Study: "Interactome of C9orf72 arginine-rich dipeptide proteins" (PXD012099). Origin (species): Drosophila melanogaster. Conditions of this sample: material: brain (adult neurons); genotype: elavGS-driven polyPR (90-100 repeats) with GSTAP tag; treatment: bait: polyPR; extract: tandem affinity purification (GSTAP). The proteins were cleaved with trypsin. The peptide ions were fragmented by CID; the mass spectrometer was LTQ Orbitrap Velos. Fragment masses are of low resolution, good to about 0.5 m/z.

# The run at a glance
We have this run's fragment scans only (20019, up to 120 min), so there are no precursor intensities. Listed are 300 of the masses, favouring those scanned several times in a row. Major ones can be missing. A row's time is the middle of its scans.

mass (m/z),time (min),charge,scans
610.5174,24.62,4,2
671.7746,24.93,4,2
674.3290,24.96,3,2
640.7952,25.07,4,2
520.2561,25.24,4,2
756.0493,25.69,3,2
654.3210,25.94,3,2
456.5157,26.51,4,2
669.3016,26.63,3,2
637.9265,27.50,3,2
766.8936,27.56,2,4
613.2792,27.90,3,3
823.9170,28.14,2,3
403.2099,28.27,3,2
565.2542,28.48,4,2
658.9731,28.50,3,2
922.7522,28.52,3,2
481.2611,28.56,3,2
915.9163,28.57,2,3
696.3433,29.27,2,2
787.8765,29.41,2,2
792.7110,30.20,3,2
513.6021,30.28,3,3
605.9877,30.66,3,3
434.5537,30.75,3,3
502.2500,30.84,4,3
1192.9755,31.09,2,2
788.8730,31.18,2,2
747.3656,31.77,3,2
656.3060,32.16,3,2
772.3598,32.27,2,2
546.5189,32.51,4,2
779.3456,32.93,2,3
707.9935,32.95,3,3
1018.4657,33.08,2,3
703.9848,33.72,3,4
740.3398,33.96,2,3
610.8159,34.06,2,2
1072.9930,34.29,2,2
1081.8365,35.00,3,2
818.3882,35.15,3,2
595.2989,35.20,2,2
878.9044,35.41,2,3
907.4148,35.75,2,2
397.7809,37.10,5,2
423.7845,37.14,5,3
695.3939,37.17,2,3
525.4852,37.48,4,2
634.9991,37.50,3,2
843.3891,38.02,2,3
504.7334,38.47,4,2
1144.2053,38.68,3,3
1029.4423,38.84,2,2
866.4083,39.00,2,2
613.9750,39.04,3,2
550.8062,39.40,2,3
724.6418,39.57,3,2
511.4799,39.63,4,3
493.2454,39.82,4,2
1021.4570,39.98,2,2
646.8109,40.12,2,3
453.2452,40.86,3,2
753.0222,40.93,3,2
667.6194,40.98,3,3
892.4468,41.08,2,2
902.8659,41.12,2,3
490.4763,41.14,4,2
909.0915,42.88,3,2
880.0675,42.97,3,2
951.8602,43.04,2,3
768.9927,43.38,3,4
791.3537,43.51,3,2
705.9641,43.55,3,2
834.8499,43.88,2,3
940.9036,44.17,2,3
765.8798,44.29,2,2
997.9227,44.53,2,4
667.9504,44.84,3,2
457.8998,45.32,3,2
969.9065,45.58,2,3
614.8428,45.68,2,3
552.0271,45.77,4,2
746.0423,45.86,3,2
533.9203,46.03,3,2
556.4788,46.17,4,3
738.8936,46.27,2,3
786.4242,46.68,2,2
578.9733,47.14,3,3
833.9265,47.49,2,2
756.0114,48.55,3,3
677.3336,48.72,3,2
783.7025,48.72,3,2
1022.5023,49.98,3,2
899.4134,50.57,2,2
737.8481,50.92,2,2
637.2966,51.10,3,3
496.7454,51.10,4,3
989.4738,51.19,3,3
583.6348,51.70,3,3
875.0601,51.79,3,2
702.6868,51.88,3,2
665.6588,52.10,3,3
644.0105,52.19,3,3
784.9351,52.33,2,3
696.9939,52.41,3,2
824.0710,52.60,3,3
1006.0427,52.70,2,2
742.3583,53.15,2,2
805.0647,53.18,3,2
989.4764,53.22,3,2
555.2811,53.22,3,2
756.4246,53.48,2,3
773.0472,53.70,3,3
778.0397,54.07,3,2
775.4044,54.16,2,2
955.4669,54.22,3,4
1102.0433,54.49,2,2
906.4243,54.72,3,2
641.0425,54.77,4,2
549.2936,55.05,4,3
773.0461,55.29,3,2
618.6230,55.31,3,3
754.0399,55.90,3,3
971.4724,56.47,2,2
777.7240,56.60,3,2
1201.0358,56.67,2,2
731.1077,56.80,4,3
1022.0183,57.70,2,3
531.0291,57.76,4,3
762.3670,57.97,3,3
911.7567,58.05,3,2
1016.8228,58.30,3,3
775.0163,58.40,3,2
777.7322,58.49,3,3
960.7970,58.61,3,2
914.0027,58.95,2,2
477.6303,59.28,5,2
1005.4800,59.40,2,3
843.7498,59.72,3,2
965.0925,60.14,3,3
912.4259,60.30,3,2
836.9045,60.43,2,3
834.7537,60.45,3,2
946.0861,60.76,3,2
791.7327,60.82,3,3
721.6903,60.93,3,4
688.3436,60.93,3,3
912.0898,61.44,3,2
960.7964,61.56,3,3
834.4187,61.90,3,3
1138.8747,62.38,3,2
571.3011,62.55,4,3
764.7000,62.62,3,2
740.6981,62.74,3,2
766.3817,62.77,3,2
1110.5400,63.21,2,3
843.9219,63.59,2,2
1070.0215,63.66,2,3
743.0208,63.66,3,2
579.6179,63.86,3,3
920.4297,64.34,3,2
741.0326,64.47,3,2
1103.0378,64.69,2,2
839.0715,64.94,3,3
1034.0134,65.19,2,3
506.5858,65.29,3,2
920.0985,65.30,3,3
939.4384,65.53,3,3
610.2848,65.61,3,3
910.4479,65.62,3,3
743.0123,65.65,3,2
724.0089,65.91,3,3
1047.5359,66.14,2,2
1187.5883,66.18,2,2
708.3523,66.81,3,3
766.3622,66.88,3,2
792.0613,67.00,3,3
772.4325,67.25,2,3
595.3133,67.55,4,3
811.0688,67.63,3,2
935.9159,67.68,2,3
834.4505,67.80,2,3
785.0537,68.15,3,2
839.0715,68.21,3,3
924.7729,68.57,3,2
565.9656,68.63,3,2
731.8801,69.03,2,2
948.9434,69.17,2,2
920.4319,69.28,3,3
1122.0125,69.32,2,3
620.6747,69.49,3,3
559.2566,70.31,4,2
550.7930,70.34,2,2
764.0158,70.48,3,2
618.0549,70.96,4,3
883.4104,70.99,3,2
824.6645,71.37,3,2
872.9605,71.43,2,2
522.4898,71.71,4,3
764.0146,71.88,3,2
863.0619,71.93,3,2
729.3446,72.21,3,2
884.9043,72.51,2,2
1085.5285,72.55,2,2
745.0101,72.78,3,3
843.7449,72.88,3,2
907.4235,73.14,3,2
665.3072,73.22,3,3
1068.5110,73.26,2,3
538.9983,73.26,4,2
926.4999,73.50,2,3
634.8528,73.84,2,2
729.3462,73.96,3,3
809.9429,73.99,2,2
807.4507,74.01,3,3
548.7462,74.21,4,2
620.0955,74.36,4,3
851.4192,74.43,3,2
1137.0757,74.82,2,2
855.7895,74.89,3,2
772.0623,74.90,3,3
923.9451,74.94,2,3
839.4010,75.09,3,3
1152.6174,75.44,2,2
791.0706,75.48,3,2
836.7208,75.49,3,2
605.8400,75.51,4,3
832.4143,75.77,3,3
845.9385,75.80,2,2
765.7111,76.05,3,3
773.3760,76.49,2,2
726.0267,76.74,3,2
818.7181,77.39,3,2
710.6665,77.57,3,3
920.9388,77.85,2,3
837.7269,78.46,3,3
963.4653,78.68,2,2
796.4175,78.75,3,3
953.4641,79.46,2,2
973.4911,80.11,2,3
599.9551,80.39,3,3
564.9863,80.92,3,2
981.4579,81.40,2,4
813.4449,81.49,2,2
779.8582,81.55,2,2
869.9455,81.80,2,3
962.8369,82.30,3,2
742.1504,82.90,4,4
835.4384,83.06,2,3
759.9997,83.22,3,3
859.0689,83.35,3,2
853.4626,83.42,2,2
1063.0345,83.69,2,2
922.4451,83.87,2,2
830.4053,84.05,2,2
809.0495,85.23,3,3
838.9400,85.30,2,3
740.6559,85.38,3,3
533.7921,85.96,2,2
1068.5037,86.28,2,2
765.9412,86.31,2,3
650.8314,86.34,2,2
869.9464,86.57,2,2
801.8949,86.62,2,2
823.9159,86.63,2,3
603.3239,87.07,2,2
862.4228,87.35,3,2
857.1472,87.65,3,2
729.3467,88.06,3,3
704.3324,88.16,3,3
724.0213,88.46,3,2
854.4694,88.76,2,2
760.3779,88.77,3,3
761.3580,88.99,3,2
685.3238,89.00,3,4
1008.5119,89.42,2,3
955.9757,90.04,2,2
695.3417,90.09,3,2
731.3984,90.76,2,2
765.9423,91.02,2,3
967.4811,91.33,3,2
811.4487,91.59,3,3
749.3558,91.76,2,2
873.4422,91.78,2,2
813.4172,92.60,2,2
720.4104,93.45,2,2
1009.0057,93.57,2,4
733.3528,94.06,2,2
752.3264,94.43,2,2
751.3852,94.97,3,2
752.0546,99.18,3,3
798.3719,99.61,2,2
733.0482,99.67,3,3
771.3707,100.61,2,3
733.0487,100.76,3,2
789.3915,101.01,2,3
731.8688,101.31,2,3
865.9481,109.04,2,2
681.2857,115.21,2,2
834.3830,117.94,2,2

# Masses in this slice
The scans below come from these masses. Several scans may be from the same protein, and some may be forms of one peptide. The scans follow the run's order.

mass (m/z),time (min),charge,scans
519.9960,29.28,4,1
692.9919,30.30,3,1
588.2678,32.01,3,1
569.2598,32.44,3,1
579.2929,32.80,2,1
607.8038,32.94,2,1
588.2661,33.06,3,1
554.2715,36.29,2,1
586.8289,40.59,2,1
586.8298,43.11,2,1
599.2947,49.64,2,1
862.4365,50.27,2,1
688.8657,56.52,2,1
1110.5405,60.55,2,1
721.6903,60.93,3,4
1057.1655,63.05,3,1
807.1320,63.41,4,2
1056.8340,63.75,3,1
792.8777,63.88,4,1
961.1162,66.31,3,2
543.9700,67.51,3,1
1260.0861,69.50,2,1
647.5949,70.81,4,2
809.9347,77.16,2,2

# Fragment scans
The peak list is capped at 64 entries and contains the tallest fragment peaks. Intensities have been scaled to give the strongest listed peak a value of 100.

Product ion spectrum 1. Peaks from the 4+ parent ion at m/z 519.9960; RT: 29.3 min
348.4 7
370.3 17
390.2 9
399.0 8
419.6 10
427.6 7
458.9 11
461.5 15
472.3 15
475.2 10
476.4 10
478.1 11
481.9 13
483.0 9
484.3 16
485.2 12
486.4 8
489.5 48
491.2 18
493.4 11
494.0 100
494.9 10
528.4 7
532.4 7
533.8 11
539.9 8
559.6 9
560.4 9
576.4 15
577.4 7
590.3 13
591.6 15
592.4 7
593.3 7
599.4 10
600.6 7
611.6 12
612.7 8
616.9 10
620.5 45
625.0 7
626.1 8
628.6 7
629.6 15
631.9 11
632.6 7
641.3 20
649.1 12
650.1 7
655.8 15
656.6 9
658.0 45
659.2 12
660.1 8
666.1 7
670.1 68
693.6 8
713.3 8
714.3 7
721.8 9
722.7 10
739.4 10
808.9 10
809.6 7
Peaks accounted for:
576.4	y5+
577.4	y5+ iso1
620.5	b12++
641.3	y12++
670.1	b13++
739.4	y6+
808.9	b15++
Peptide call: GTRGEH(cam)TEAEGGVYDISNK (confidence 0.15); (cam)-GTRGEHTEAEGGVYDISNK (confidence 0.10); GTRGE(cam)HTEAEGGVYDISNK (confidence 0.05)
Too few site-determining ions to place the modification firmly.
From: Arginine kinase 1 (Argk1, P48610), if the peptide is right

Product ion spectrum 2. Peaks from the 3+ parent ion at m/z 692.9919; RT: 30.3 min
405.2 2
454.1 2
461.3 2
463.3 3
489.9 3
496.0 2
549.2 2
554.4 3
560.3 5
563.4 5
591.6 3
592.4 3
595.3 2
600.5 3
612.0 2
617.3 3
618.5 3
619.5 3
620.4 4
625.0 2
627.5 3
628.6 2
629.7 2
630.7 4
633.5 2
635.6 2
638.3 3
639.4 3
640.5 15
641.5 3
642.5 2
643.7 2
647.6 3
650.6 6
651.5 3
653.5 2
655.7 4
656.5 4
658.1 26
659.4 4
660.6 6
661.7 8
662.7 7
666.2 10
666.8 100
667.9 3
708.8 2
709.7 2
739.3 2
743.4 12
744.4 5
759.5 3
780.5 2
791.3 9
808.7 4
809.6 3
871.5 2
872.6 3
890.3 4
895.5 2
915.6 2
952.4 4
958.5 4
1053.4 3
Peaks accounted for: none
Peptide call: unknown

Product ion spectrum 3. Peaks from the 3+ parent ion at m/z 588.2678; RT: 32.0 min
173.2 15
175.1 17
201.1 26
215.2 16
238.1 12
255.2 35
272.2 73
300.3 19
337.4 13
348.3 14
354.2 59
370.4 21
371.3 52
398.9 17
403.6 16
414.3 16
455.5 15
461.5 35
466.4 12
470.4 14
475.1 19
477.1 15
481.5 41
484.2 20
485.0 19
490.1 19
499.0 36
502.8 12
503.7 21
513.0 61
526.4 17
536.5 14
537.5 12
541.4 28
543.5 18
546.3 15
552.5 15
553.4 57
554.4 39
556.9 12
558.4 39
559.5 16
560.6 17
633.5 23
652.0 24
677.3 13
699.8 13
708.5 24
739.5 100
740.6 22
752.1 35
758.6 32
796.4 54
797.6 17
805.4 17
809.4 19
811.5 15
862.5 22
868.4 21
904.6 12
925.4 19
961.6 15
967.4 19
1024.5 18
Peaks accounted for:
348.3	y3+
370.4	y6++
461.5	y4+
477.1	y9++
513.0	b10++
652.0	b12++
708.5	b13++
739.5	y6+
740.6	y6+ iso1
752.1	b14++
811.5	b7+
868.4	b8+
925.4	b9+
1024.5	b10+
Peptide call: GEHTEAE(cam)GGVYDISNK (confidence 0.15); GEH(cam)TEAEGGVYDISNK (confidence 0.15); GEHTEAEGGVYD(cam)ISNK (confidence 0.10); GEHTE(cam)AEGGVYDISNK (confidence 0.10)
Too few site-determining ions to place the modification firmly.
From: Arginine kinase 1 (Argk1, P48610), if the peptide is right

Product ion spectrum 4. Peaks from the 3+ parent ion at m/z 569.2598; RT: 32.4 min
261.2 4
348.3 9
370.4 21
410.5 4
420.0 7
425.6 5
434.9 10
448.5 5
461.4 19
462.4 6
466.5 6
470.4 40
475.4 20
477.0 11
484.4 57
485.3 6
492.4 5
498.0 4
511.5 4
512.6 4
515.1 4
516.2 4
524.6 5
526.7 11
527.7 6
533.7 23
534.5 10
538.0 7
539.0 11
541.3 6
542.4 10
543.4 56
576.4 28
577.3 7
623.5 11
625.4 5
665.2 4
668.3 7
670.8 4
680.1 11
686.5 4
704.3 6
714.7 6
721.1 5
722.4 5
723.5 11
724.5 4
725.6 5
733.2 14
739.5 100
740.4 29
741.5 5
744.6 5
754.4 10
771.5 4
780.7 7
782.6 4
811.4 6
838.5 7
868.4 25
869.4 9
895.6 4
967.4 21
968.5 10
Peaks accounted for:
261.2	y2+
348.3	y3+
370.4	y6++
434.9	b9++
448.5	y8++
461.4	y4+
462.4	y4+ iso1
475.4	b10-H2O++
477.0	y9++
484.4	b10++
541.3	y10++
576.4	y5+
577.3	y5+ iso1
623.5	b12++
625.4	b6+
680.1	b13++
723.5	b14++
739.5	y6+
740.4	y6+ iso1
754.4	b7+
811.4	b8+
838.5	y7+
868.4	b9+
869.4	b9+ iso1
895.6	y8+
967.4	b10+
968.5	b10+ iso1
Peptide call: GEHTEAEGGVYDISNK (confidence 0.99)
From: Arginine kinase 1 (Argk1, P48610)

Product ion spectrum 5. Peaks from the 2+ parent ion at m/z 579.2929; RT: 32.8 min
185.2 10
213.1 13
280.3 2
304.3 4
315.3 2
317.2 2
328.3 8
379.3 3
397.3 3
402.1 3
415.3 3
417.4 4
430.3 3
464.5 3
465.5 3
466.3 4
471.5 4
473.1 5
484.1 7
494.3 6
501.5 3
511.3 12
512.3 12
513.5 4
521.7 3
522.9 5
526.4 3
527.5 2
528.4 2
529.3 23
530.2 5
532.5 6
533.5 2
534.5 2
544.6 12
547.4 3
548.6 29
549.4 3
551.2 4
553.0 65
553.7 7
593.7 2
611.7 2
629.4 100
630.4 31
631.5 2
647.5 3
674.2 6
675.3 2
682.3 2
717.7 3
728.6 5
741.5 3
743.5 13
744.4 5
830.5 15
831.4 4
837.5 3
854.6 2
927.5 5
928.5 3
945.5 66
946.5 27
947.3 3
Peaks accounted for:
185.2	a2+
213.1	b2+
304.3	y2+
328.3	b3+
397.3	b4-H2O+
415.3	b4+
417.4	y3+
511.3	b5-H2O+
529.3	b5+
530.2	b5+ iso1
629.4	y5+
630.4	y5+ iso1
741.5	b7+
743.5	y6+
744.4	y6+ iso1
830.5	y7+
831.4	y7+ iso1
837.5	b8-NH3+
854.6	b8+
927.5	y8-H2O+
945.5	y8+
946.5	y8+ iso1
Peptide call: LVDSNPDIER (confidence 0.99)
From: ATP synthase-coupling factor 6, mitochondrial (ATPsynCF6, Q24407)

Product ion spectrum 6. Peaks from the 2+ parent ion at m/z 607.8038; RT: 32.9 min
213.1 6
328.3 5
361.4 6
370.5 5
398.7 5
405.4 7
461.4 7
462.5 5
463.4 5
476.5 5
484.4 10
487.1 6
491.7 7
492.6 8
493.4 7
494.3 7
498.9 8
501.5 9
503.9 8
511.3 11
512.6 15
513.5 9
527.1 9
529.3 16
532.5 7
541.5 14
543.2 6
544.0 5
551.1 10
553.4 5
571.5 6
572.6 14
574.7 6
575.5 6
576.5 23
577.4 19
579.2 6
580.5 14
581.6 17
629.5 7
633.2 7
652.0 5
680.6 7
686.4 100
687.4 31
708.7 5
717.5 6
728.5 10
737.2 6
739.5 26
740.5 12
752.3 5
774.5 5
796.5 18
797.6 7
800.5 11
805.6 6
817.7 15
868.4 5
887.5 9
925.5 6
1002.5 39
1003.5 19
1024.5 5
Against scan 5, this peptide measures about 57.02 Da heavier. The peaks in common include that scan's b2+, b3+ and b5+. Shifted by that mass: that scan's y2+ to 361.4, y5+ to 686.4, y6+ to 800.5, y7+ to 887.5, y8+ to 1002.5.
Peaks accounted for:
213.1	b2+
328.3	b3+
361.4	y2+
511.3	b5-H2O+
529.3	b5+
686.4	y5+
687.4	y5+ iso1
800.5	y6+
887.5	y7+
1002.5	y8+
1003.5	y8+ iso1
Peptide call: LVDSNPDIE(cam)R (confidence 0.50); LVDSNPD(cam)IER (confidence 0.20)
Too few site-determining ions to place the modification firmly.
From: ATP synthase-coupling factor 6, mitochondrial (ATPsynCF6, Q24407), if the peptide is right

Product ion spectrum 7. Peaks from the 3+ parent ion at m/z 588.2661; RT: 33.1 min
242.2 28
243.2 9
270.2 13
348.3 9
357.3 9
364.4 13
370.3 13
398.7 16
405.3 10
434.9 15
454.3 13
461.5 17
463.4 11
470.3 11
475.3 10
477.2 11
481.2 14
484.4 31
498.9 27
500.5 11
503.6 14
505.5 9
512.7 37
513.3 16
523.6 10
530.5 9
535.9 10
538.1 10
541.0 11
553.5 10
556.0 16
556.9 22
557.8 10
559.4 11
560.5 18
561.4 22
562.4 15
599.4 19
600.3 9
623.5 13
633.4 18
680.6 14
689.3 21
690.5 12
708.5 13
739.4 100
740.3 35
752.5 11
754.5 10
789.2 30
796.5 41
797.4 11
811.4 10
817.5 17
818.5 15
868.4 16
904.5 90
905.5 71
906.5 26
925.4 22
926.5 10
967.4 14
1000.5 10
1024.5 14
Peaks accounted for:
348.3	y3+
434.9	b8++
461.5	y4+
463.4	b9++
512.7	b10++
708.5	b13++
739.4	y6+
740.3	y6+ iso1
789.2	y14++
811.4	b7+
868.4	b8+
925.4	b9+
926.5	b9+ iso1
1024.5	b10+
Peptide call: GEH(cam)TEAEGGVYDISNK (confidence 0.25); GEHTE(cam)AEGGVYDISNK (confidence 0.10); GEHTEAEGGVYD(cam)ISNK (confidence 0.10); GEHTEAE(cam)GGVYDISNK (confidence 0.10)
Too few site-determining ions to place the modification firmly.
From: Arginine kinase 1 (Argk1, P48610), if the peptide is right

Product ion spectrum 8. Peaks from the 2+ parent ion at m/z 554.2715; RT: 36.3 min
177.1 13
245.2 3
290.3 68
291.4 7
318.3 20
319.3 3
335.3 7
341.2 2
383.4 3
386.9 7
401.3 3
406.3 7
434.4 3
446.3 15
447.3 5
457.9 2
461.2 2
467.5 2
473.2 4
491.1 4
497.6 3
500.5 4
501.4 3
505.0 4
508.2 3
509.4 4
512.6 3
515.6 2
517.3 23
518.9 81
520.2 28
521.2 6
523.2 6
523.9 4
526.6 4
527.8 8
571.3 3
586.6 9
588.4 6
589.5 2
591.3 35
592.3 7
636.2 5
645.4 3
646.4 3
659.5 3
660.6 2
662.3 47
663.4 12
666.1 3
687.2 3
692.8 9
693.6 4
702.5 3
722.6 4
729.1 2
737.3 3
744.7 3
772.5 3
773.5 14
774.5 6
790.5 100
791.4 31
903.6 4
Peaks accounted for:
177.1	a1+
290.3	a2+
318.3	b2+
335.3	y2+
406.3	y3+
446.3	b3+
447.3	b3+ iso1
517.3	b4+
520.2	y4+
521.2	y4+ iso1
571.3	b5-NH3+
588.4	b5+
589.5	b5+ iso1
591.3	y5+
592.3	y5+ iso1
645.4	y6-NH3+
662.3	y6+
663.4	y6+ iso1
702.5	b6+
773.5	b7+
774.5	b7+ iso1
790.5	y7+
791.4	y7+ iso1
903.6	y8+
Peptide call: (cam)-FLQAANAC(cam)R (confidence 0.85)
From: Arginine kinase 1 (Argk1, P48610)

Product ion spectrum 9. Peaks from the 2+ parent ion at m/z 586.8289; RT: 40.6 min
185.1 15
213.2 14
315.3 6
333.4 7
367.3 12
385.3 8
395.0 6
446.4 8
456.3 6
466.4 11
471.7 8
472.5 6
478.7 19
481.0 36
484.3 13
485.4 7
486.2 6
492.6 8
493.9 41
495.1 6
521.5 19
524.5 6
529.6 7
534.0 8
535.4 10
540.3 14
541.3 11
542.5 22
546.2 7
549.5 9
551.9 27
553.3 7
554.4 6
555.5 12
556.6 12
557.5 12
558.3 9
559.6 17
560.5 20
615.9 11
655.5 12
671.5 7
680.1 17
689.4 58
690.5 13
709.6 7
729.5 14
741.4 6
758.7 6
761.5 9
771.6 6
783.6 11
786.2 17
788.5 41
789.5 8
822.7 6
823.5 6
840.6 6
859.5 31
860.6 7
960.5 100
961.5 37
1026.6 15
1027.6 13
Peaks accounted for:
185.1	a2+
213.2	b2+
333.4	y2+
367.3	b4-H2O+
385.3	b4+
446.4	y3+
456.3	a5+
466.4	b5-H2O+
481.0	y8++
484.3	b5+
521.5	y9-H2O++
689.4	y5+
690.5	y5+ iso1
788.5	y6+
789.5	y6+ iso1
840.6	b8+
859.5	y7+
860.6	y7+ iso1
960.5	y8+
961.5	y8+ iso1
1026.6	b9+
Peptide call: LVTAVNEIE(cam)K (confidence 0.90)
From: Arginine kinase 1 (Argk1, P48610)

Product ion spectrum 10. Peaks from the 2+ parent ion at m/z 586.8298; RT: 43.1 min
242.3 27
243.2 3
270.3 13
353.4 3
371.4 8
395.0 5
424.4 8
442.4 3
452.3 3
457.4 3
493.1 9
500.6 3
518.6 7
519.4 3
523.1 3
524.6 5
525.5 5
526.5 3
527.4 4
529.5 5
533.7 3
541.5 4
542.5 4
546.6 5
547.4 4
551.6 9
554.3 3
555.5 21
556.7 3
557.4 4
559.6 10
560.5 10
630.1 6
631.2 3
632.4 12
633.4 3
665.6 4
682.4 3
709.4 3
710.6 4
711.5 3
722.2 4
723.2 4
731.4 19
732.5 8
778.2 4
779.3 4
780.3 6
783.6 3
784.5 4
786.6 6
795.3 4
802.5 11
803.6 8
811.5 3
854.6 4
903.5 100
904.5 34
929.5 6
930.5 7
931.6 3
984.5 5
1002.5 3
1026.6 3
Peaks accounted for:
242.3	a2+
270.3	b2+
353.4	b3-H2O+
424.4	b4-H2O+
442.4	b4+
493.1	y9-H2O++
541.5	b5+
632.4	y5+
633.4	y5+ iso1
731.4	y6+
732.5	y6+ iso1
802.5	y7+
903.5	y8+
904.5	y8+ iso1
984.5	y9-H2O+
1026.6	b9+
Peptide call: (cam)-LVTAVNEIEK (confidence 0.80)
From: Arginine kinase 1 (Argk1, P48610), if the peptide is right

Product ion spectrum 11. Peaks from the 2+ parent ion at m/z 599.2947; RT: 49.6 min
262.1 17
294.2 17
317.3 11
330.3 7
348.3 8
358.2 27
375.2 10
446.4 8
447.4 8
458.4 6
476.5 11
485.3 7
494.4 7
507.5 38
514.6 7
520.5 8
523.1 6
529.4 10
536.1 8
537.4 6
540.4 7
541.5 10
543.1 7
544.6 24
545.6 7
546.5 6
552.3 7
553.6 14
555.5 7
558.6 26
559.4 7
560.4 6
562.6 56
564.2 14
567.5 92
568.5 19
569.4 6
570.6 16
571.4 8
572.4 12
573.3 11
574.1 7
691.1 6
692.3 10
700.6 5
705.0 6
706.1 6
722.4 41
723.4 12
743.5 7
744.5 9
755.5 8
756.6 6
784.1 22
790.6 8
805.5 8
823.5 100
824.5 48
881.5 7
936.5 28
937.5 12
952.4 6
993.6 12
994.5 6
Peaks accounted for:
262.1	b2+
317.3	y3+
375.2	b3+
446.4	y4+
458.4	b4-H2O+
722.4	y6+
723.4	y6+ iso1
823.5	y7+
824.5	y7+ iso1
881.5	b7+
936.5	y8+
937.5	y8+ iso1
952.4	b8+
993.6	y9+
994.5	y9+ iso1
Peptide call: (cam)-M(ox)GLTEFEAVK (confidence 0.85)
From: Arginine kinase 1 (Argk1, P48610)

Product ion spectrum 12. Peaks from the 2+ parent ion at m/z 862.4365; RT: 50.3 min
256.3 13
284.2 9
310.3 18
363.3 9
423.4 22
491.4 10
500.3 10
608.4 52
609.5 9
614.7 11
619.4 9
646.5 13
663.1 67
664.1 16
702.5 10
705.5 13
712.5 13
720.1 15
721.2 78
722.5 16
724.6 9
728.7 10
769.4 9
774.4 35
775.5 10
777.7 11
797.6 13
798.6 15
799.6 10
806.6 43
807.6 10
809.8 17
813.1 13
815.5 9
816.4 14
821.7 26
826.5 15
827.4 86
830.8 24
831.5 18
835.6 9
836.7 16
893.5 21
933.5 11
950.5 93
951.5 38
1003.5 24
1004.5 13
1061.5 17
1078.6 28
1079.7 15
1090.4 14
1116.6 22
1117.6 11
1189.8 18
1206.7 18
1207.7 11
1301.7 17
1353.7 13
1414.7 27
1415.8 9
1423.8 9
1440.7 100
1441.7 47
Peaks accounted for:
256.3	a2+
284.2	b2+
310.3	y2+
423.4	y3+
500.3	b4-H2O+
608.4	y5+
609.5	y5+ iso1
646.5	b5+
721.2	y13++
774.4	b6+
775.5	b6+ iso1
777.7	y14++
831.5	b7+
893.5	y8+
933.5	y9-NH3+
950.5	y9+
951.5	y9+ iso1
1003.5	b9+
1004.5	b9+ iso1
1061.5	y10-NH3+
1078.6	y10+
1079.7	y10+ iso1
1116.6	b10+
1117.6	b10+ iso1
1206.7	y11+
1207.7	y11+ iso1
1301.7	b12+
1353.7	y12+
1414.7	b13+
1415.8	b13+ iso1
1440.7	y13+
1441.7	y13+ iso1
Peptide call: (cam)-IISM(ox)QQGGDLGQIYK (confidence 0.80)
From: Arginine kinase 1 (Argk1, P48610), if the peptide is right

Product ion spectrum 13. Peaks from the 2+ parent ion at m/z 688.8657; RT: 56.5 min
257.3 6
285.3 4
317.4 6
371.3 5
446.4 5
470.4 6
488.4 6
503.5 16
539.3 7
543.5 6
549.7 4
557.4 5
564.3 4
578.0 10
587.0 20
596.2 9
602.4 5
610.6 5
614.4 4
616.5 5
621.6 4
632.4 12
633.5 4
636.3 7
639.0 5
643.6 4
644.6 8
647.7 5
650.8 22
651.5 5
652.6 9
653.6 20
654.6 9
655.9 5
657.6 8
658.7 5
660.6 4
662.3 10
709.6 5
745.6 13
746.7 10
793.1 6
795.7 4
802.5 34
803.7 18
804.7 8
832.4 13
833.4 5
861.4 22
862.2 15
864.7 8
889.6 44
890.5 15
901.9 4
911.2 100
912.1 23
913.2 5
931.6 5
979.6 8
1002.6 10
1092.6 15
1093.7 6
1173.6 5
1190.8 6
Peaks accounted for:
371.3	y3-H2O+
446.4	y4+
470.4	b5-H2O+
488.4	b5+
557.4	b6-H2O+
587.0	y11-H2O++
596.2	y11++
632.4	y5+ or b7+
745.6	y6+ or b8+
802.5	y7+
803.7	y7+ iso1
889.6	y8+
890.5	y8+ iso1
931.6	b9+
1002.6	y9+
1173.6	y11-NH3+
1190.8	y11+
Peptide call: VSSTLSGLE(cam)GELK (confidence 0.40); VSSTLSGLEGE(cam)LK (confidence 0.25); VSSTLSGLEGELK(cam) (confidence 0.05)
Too few site-determining ions to place the modification firmly.
From: Arginine kinase 1 (Argk1, P48610), if the peptide is right

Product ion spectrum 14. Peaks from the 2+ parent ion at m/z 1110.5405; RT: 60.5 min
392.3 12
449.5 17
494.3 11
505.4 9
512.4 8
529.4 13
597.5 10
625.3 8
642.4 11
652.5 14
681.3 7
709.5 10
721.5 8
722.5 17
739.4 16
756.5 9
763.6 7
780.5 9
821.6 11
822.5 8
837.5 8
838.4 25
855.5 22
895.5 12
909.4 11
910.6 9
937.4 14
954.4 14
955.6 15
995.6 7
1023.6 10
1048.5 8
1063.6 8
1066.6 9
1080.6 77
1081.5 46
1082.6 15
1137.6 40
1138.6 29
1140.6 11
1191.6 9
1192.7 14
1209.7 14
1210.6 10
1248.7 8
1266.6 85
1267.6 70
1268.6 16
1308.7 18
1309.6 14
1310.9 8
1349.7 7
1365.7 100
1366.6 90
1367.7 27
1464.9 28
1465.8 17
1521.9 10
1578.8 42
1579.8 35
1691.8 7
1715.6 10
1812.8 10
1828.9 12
Peaks accounted for:
392.3	y4+
505.4	y5+
512.4	b5-NH3+
625.3	b6-NH3+
642.4	b6+
652.5	y6+
739.4	b7-NH3+
756.5	b7+
780.5	y7+
837.5	b8-H2O+ or y15-H2O++
838.4	b8-NH3+
855.5	b8+
909.4	y8+
937.4	b9-NH3+
954.4	b9+
1023.6	y9+
1063.6	y10-NH3+
1080.6	y10+
1081.5	y10+ iso1
1140.6	b10+
1248.7	y11-H2O+
1266.6	y11+
1267.6	y11+ iso1
1365.7	y12+
1366.6	y12+ iso1
1578.8	y14+
1579.8	y14+ iso1
1691.8	y15+
1828.9	b16+
Peptide call: LGEDNINVVE(cam)GNEQFISASK (confidence 0.60); LGEDNINVVEGNE(cam)QFISASK (confidence 0.10)
Too few site-determining ions to place the modification firmly.
From: Serine protease 1 (PRSS1, P00760, Bos taurus), a common contaminant, if the peptide is right

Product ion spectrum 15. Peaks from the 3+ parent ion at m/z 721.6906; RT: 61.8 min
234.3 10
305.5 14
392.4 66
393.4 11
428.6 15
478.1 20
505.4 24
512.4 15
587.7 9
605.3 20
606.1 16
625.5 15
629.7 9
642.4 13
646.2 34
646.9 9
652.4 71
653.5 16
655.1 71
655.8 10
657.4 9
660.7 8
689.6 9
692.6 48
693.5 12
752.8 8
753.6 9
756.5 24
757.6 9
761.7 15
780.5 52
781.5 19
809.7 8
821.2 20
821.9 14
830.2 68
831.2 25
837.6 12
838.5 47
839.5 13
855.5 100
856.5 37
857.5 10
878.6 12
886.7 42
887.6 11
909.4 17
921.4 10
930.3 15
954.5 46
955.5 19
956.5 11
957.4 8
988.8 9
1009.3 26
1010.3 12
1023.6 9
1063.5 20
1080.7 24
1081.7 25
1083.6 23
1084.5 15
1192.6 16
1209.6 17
Peaks accounted for:
234.3	y2+
392.4	y4+
393.4	y4+ iso1
505.4	y5+
605.3	y11++
642.4	b6+
652.4	y6+
653.5	y6+ iso1
655.1	y12++
692.6	b13++
756.5	b7+
757.6	b7+ iso1
761.7	y14++
780.5	y7+
781.5	y7+ iso1
830.2	b15++
837.6	b8-H2O+
838.5	b8-NH3+
839.5	b8-NH3+ iso1
855.5	b8+
856.5	b8+ iso1
886.7	b16++
909.4	y8+
930.3	b17++
954.5	b9+
955.5	b9+ iso1
1009.3	b19++
1023.6	y9+
1080.7	y10+
1083.6	b10+
1084.5	b10+ iso1
1192.6	y11-NH3+
1209.6	y11+
Peptide call: LGEDNINVVEGNEQFISASK (confidence 0.99)
From: Serine protease 1 (PRSS1, P00760, Bos taurus), a common contaminant

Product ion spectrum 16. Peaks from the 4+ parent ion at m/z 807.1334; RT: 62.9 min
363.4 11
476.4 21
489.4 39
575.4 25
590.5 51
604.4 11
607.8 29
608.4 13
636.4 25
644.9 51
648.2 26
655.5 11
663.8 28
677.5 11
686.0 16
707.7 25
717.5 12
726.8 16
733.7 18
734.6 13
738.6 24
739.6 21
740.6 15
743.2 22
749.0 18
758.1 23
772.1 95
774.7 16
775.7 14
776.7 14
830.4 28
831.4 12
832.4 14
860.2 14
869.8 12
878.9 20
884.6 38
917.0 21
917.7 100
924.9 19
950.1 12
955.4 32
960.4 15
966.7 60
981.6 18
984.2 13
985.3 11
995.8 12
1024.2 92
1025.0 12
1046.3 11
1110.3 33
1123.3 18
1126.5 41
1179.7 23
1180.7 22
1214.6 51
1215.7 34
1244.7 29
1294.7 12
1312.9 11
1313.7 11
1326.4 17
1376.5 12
Peaks accounted for:
363.4	y3+
476.4	y4+
575.4	y5+
590.5	y10++
608.4	a5+
636.4	b5+
644.9	b18+++
663.8	b12++
738.6	y6+
749.0	b14-H2O++ or b21+++
758.1	b14++
860.2	b16++
884.6	b24+++
917.0	b17++
966.7	b18++
981.6	y8+
1024.2	b19++
1123.3	b21++
1179.7	y10+
1244.7	b23++
1294.7	y11+
1326.4	b24++
Peptide call: TDKH(cam)PASNFGDVSTFGNVDPTNEYVISTR (confidence 0.25); (cam)-TDKHPASNFGDVSTFGNVDPTNEYVISTR (confidence 0.15); TD(cam)KHPASNFGDVSTFGNVDPTNEYVISTR (confidence 0.15); TDKHPASNFGD(cam)VSTFGNVDPTNEYVISTR (confidence 0.10)
Too few site-determining ions to place the modification firmly.
From: Arginine kinase 1 (Argk1, P48610), if the peptide is right

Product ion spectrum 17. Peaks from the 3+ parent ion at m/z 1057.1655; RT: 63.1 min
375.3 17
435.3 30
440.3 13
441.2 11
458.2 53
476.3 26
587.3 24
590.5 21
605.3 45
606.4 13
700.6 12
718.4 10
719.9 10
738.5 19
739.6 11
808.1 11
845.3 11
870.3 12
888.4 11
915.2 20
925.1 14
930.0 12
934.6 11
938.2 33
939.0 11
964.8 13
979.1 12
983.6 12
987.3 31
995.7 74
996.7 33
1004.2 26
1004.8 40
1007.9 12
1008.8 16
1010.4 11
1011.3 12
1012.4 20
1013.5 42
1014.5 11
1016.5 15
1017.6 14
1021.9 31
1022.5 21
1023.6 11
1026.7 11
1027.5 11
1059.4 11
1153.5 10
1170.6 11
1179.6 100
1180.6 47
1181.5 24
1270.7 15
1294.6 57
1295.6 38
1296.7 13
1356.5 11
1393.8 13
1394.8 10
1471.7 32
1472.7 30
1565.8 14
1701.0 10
Peaks accounted for:
476.3	y4+
590.5	y10++
738.5	y6+
739.6	y6+ iso1
888.4	b17++
938.2	b18++
995.7	b19++
1027.5	a10+
1153.5	b11-NH3+
1170.6	b11+
1179.6	y10+
1180.6	y10+ iso1
1294.6	y11+
1356.5	b13+
1393.8	y12+
1394.8	y12+ iso1
Peptide call: TDKHPASNFGDVSTFGNVDPTNEYVISTR via the M+1 peak (confidence 0.70); TDKHPASNFGDVSTFGNVDPTN(deam)EYVISTR (confidence 0.10); TDKHPASNFGDVSTFGN(deam)VDPTNEYVISTR (confidence 0.05)
From: Arginine kinase 1 (Argk1, P48610)

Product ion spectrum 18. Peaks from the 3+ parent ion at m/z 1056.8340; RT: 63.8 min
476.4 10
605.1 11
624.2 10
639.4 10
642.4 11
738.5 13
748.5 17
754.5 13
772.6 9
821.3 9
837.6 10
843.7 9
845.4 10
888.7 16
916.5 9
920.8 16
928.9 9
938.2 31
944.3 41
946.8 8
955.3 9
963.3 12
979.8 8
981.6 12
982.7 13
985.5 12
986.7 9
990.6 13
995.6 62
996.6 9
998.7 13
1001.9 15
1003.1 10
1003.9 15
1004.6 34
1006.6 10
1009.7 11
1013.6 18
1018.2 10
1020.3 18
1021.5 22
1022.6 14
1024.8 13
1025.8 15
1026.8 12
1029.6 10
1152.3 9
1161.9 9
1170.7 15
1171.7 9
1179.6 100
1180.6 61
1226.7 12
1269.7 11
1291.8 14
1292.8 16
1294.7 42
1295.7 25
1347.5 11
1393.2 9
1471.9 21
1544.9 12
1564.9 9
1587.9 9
Peaks accounted for:
476.4	y4+
738.5	y6+
754.5	y13++
888.7	b17++
938.2	b18++
981.6	y8+
995.6	b19++
998.7	b9+
1170.7	b11+
1171.7	b11+ iso1
1179.6	y10+
1180.6	y10+ iso1
1269.7	b12+
1294.7	y11+
1347.5	b25++
1564.9	y14+
Peptide call: TDKHPASNFGDVSTFGNVDPTNEYVISTR (confidence 0.90)
From: Arginine kinase 1 (Argk1, P48610)

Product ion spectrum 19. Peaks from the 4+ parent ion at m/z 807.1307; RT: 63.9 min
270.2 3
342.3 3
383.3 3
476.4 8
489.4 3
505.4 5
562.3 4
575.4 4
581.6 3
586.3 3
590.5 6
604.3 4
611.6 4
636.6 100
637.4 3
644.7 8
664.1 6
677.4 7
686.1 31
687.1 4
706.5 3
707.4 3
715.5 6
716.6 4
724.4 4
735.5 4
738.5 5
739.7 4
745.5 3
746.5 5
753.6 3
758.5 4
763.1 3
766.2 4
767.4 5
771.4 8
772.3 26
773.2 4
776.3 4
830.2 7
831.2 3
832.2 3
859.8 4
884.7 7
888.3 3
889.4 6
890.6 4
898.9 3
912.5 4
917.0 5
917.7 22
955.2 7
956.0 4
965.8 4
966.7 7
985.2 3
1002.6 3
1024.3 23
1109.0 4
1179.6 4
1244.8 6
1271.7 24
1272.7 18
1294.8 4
Peaks accounted for:
476.4	y4+
575.4	y5+
636.6	b5+
637.4	b5+ iso1
644.7	b18+++
738.5	y6+
917.0	b17++
966.7	b18++
1024.3	b19++
1179.6	y10+
1244.8	b23++
1294.8	y11+
Peptide call: (cam)-TDKHPASNFGDVSTFGNVDPTNEYVISTR (confidence 0.25); TDKH(cam)PASNFGDVSTFGNVDPTNEYVISTR (confidence 0.25); TD(cam)KHPASNFGDVSTFGNVDPTNEYVISTR (confidence 0.10); TDKHPASNFGD(cam)VSTFGNVDPTNEYVISTR (confidence 0.05)
Too few site-determining ions to place the modification firmly.
From: Arginine kinase 1 (Argk1, P48610), if the peptide is right

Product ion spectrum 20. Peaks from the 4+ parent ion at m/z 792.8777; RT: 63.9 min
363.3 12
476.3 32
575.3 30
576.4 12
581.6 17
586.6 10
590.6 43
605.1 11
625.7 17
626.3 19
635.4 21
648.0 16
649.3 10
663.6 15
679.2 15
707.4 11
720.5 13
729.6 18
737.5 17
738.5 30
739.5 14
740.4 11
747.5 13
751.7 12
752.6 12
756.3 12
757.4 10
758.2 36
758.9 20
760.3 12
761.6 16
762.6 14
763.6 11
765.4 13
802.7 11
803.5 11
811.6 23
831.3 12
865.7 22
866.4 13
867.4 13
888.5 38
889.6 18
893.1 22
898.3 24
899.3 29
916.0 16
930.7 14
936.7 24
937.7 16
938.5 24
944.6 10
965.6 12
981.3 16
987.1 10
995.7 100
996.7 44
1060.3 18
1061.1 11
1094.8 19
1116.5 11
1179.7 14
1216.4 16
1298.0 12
The same neutral mass as scan 18, in a different charge state and at about the same time. The peaks in common include scan 18's b17++, b19++, y4+, y6+ and y10+.
Peaks accounted for:
363.3	y3+
476.3	y4+
575.3	y5+
576.4	y5+ iso1
590.6	y10++
635.4	b12++
648.0	y11++
729.6	b14++
737.5	b7+
738.5	y6+
739.5	y6+ iso1
867.4	y7+
888.5	b17++
995.7	b19++
1094.8	b21++
1179.7	y10+
Peptide call: TDKHPASNFGDVSTFGNVDPTNEYVISTR (confidence 0.99)
From: Arginine kinase 1 (Argk1, P48610)

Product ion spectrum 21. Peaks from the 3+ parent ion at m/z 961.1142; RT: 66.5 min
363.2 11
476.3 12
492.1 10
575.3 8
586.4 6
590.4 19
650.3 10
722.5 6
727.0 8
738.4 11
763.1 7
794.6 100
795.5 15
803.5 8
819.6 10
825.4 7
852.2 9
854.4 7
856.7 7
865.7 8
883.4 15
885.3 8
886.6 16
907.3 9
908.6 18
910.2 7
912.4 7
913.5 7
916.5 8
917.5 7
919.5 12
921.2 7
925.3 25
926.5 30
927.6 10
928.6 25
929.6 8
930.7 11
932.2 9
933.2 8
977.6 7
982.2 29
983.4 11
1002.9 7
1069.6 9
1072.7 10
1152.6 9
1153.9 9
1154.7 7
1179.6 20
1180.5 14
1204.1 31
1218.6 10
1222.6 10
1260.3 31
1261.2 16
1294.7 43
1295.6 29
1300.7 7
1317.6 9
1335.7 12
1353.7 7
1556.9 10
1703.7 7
Peaks accounted for:
363.2	y3+ or b3+
476.3	y4+
492.1	b9++
575.3	y5+
590.4	y10++
738.4	y6+
794.6	b15++
852.2	b16++
856.7	y15++
883.4	b8+
907.3	y16++
1069.6	b10+
1072.7	b20++
1179.6	y10+
1180.5	y10+ iso1
1260.3	y23++ or b23++
1294.7	y11+
1300.7	b12-NH3+
1317.6	b12+
Peptide call: H(cam)PASNFGDVSTFGNVDPTNEYVISTR (confidence 0.40); HPASNFGD(cam)VSTFGNVDPTNEYVISTR (confidence 0.15); (cam)-HPASNFGDVSTFGNVDPTNEYVISTR (confidence 0.15)
Too few site-determining ions to place the modification firmly.
From: Arginine kinase 1 (Argk1, P48610), if the peptide is right

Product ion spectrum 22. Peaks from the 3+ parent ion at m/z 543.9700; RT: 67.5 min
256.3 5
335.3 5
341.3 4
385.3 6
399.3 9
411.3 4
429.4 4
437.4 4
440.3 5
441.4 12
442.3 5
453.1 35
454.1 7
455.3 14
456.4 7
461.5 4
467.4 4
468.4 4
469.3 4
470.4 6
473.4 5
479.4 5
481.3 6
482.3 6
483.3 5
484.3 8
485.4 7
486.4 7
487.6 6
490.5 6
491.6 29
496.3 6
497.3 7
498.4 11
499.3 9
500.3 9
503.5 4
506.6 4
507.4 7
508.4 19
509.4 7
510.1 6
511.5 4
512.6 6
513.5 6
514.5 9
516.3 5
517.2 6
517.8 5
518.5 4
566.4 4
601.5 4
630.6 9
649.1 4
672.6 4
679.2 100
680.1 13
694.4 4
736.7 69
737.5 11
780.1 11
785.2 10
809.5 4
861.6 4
Peaks accounted for:
453.1	y11+++
484.3	b5+
491.6	y12+++ or b9-H2O++
630.6	y10++ or y5+
679.2	y11++ or b12++
736.7	y12++
780.1	y13++
Peptide call: ASDPIQQLFLDKVR (confidence 0.95)
From: ATP synthase-coupling factor 6, mitochondrial (ATPsynCF6, Q24407)

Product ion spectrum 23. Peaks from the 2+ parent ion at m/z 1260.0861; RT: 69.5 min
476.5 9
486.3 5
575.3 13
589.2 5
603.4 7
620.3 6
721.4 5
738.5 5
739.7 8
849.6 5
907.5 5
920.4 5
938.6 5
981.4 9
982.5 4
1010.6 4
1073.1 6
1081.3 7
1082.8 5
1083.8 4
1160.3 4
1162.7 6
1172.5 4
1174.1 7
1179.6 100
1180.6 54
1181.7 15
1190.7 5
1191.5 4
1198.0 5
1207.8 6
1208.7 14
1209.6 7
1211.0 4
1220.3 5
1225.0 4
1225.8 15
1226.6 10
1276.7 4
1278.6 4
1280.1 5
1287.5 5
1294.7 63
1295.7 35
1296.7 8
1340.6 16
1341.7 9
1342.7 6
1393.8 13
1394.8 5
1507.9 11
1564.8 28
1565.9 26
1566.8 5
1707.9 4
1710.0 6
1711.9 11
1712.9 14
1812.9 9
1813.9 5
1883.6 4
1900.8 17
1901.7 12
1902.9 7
Against scan 18, this peptide measures about 649.32 Da lighter. Shared peaks include that scan's y4+, y6+, y8+, y10+, y11+ and y14+. Moved by the same mass: that scan's b12+ to 620.3 (b6+ here).
Peaks accounted for:
476.5	y4+
575.3	y5+
603.4	b6-NH3+
620.3	b6+
721.4	y6-NH3+
738.5	y6+
849.6	y7-H2O+
938.6	b9-NH3+
981.4	y8+
982.5	y8+ iso1
1082.8	y9+
1083.8	y9+ iso1
1162.7	y10-NH3+
1179.6	y10+
1180.6	y10+ iso1
1208.7	b12-NH3+
1209.6	b12-NH3+ iso1
1225.8	b12+
1226.6	b12+ iso1
1276.7	y11-H2O+
1294.7	y11+
1295.7	y11+ iso1
1340.6	b13+
1341.7	b13+ iso1
1393.8	y12+
1394.8	y12+ iso1
1507.9	y13+
1564.8	y14+
1565.9	y14+ iso1
1711.9	y15+
1712.9	y15+ iso1
1812.9	y16+
1813.9	y16+ iso1
Peptide call: SNFGDVSTFGNVDPTNEYVISTR (confidence 0.99)
From: Arginine kinase 1 (Argk1, P48610)

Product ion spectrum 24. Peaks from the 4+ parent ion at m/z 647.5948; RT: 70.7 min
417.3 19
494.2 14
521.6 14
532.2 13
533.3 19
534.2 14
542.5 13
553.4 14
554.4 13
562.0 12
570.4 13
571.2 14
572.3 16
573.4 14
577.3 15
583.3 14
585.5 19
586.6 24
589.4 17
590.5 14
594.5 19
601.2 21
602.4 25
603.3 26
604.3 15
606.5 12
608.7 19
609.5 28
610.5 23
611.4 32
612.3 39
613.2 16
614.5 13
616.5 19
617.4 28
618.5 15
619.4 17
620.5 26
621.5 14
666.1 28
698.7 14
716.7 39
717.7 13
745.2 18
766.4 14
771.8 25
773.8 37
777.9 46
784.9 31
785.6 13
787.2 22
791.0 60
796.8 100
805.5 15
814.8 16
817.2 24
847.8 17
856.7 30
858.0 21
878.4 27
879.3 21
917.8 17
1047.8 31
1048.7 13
Peaks accounted for:
494.2	b4+
614.5	y5+
666.1	y11++
716.7	y12++
773.8	y13++
796.8	y20+++
817.2	y14++
1047.8	y18++
Peptide call: SIVH(cam)PSYNSNTLNNDIM(ox)LIKLK (confidence 0.25); (cam)-SIVHPSYNSNTLNNDIM(ox)LIKLK (confidence 0.10)
Too few site-determining ions to place the modification firmly.
From: Serine protease 1 (PRSS1, P00760, Bos taurus), a common contaminant, if the peptide is right

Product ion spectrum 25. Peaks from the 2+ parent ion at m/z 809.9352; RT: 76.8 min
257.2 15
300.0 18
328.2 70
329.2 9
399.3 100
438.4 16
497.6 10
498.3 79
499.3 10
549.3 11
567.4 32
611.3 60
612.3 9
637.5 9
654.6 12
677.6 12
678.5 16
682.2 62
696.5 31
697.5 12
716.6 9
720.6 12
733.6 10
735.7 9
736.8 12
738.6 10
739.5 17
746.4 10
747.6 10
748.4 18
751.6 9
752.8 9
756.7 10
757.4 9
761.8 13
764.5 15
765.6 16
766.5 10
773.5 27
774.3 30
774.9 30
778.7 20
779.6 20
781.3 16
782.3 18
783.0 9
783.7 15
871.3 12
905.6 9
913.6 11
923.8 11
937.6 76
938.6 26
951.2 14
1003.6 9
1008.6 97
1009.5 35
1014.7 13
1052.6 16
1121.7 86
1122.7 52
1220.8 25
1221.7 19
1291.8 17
Peaks accounted for:
257.2	b2+
328.2	b3+
399.3	b4+
438.4	y4+
498.3	b5+
499.3	b5+ iso1
549.3	y5-H2O+
567.4	y5+
611.3	b6+ or y11++
682.2	y13++
696.5	y6+
697.5	y6+ iso1
739.5	y14++
905.6	b9-H2O+
937.6	y8+
938.6	y8+ iso1
1008.6	y9+
1009.5	y9+ iso1
1052.6	b10+
1121.7	y10+
1122.7	y10+ iso1
1220.8	y11+
1291.8	y12+
Peptide call: (ac)-VDAAVLAKLEEGYAK (confidence 0.99)
From: Arginine kinase 1 (Argk1, P48610)

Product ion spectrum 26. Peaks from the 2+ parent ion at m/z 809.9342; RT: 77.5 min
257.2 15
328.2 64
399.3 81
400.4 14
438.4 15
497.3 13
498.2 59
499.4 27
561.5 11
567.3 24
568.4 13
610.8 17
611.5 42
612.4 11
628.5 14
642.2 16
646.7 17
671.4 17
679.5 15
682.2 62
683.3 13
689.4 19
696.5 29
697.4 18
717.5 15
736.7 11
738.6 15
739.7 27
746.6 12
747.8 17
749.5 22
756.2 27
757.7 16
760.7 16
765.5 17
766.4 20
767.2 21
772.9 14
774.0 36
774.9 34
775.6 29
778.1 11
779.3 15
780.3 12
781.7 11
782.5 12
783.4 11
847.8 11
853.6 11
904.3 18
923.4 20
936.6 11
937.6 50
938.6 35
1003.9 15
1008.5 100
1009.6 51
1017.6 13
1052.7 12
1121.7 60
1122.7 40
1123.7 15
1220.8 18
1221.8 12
Same precursor as scan 25. Recurring here: scan 25's y4+, y5+, y6+, y8+, y9+, y10+, y11+ and y14++.
Peaks accounted for:
257.2	b2+
328.2	b3+
399.3	b4+
400.4	b4+ iso1
438.4	y4+
498.2	b5+
561.5	y10++
567.3	y5+
611.5	b6+
612.4	b6+ iso1
646.7	y12++
682.2	b7+ or y13++
696.5	y6+
739.7	y14++
923.4	b9+
937.6	y8+
938.6	y8+ iso1
1008.5	y9+
1009.6	y9+ iso1
1052.7	b10+
1121.7	y10+
1122.7	y10+ iso1
1220.8	y11+
1221.8	y11+ iso1
Peptide call: (ac)-VDAAVLAKLEEGYAK (confidence 0.99)
From: Arginine kinase 1 (Argk1, P48610)

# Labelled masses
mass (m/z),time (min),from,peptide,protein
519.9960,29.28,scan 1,GTRGEH(cam)TEAEGGVYDISNK (only a guess),"Argk1, if the peptide is right"
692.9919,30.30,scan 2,unknown,-
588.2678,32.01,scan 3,GEHTEAE(cam)GGVYDISNK (only a guess),"Argk1, if the peptide is right"
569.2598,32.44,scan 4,GEHTEAEGGVYDISNK,Argk1
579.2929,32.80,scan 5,LVDSNPDIER,ATPsynCF6
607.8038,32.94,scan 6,LVDSNPDIE(cam)R (uncertain),"ATPsynCF6, if the peptide is right"
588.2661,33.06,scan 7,GEH(cam)TEAEGGVYDISNK (only a guess),"Argk1, if the peptide is right"
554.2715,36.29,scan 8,(cam)-FLQAANAC(cam)R,Argk1
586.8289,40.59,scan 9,LVTAVNEIE(cam)K,Argk1
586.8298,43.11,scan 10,(cam)-LVTAVNEIEK (uncertain),"Argk1, if the peptide is right"
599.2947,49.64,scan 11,(cam)-M(ox)GLTEFEAVK,Argk1
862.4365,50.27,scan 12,(cam)-IISM(ox)QQGGDLGQIYK (uncertain),"Argk1, if the peptide is right"
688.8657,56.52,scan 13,VSSTLSGLE(cam)GELK (only a guess),"Argk1, if the peptide is right"
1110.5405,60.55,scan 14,LGEDNINVVE(cam)GNEQFISASK (uncertain),"PRSS1 of Bos taurus, a contaminant, if the peptide is right"
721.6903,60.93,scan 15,LGEDNINVVEGNEQFISASK,"PRSS1 of Bos taurus, a contaminant"
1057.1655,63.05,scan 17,TDKHPASNFGDVSTFGNVDPTNEYVISTR via the M+1 peak (modification uncertain),Argk1
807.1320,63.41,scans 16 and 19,TDKH(cam)PASNFGDVSTFGNVDPTNEYVISTR (only a guess),"Argk1, if the peptide is right"
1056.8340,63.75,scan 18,TDKHPASNFGDVSTFGNVDPTNEYVISTR,Argk1
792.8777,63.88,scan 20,TDKHPASNFGDVSTFGNVDPTNEYVISTR,Argk1
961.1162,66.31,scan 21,H(cam)PASNFGDVSTFGNVDPTNEYVISTR (only a guess),"Argk1, if the peptide is right"
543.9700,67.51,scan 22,ASDPIQQLFLDKVR,ATPsynCF6
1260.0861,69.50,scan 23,SNFGDVSTFGNVDPTNEYVISTR,Argk1
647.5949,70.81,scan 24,SIVH(cam)PSYNSNTLNNDIM(ox)LIKLK (only a guess),"PRSS1 of Bos taurus, a contaminant, if the peptide is right"
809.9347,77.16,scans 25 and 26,(ac)-VDAAVLAKLEEGYAK,Argk1

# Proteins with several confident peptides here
- Scans 4, 8, 9, 11, 17, 18, 20, 23, 25 and 26: 7 peptides of Arginine kinase 1 (Argk1, P48610). These scans cover residues 2-16, 96-124, 194-202, 246-255, 313-328 and 331-340 of its 356 residues. Scans 1, 3, 7, 10, 12, 13, 16, 19 and 21 may belong here too.
- Scans 5 and 22: 2 peptides of ATP synthase-coupling factor 6, mitochondrial (ATPsynCF6, Q24407). These scans cover residues 31-44 and 55-64 of its 106 residues. Scan 6 may belong here too.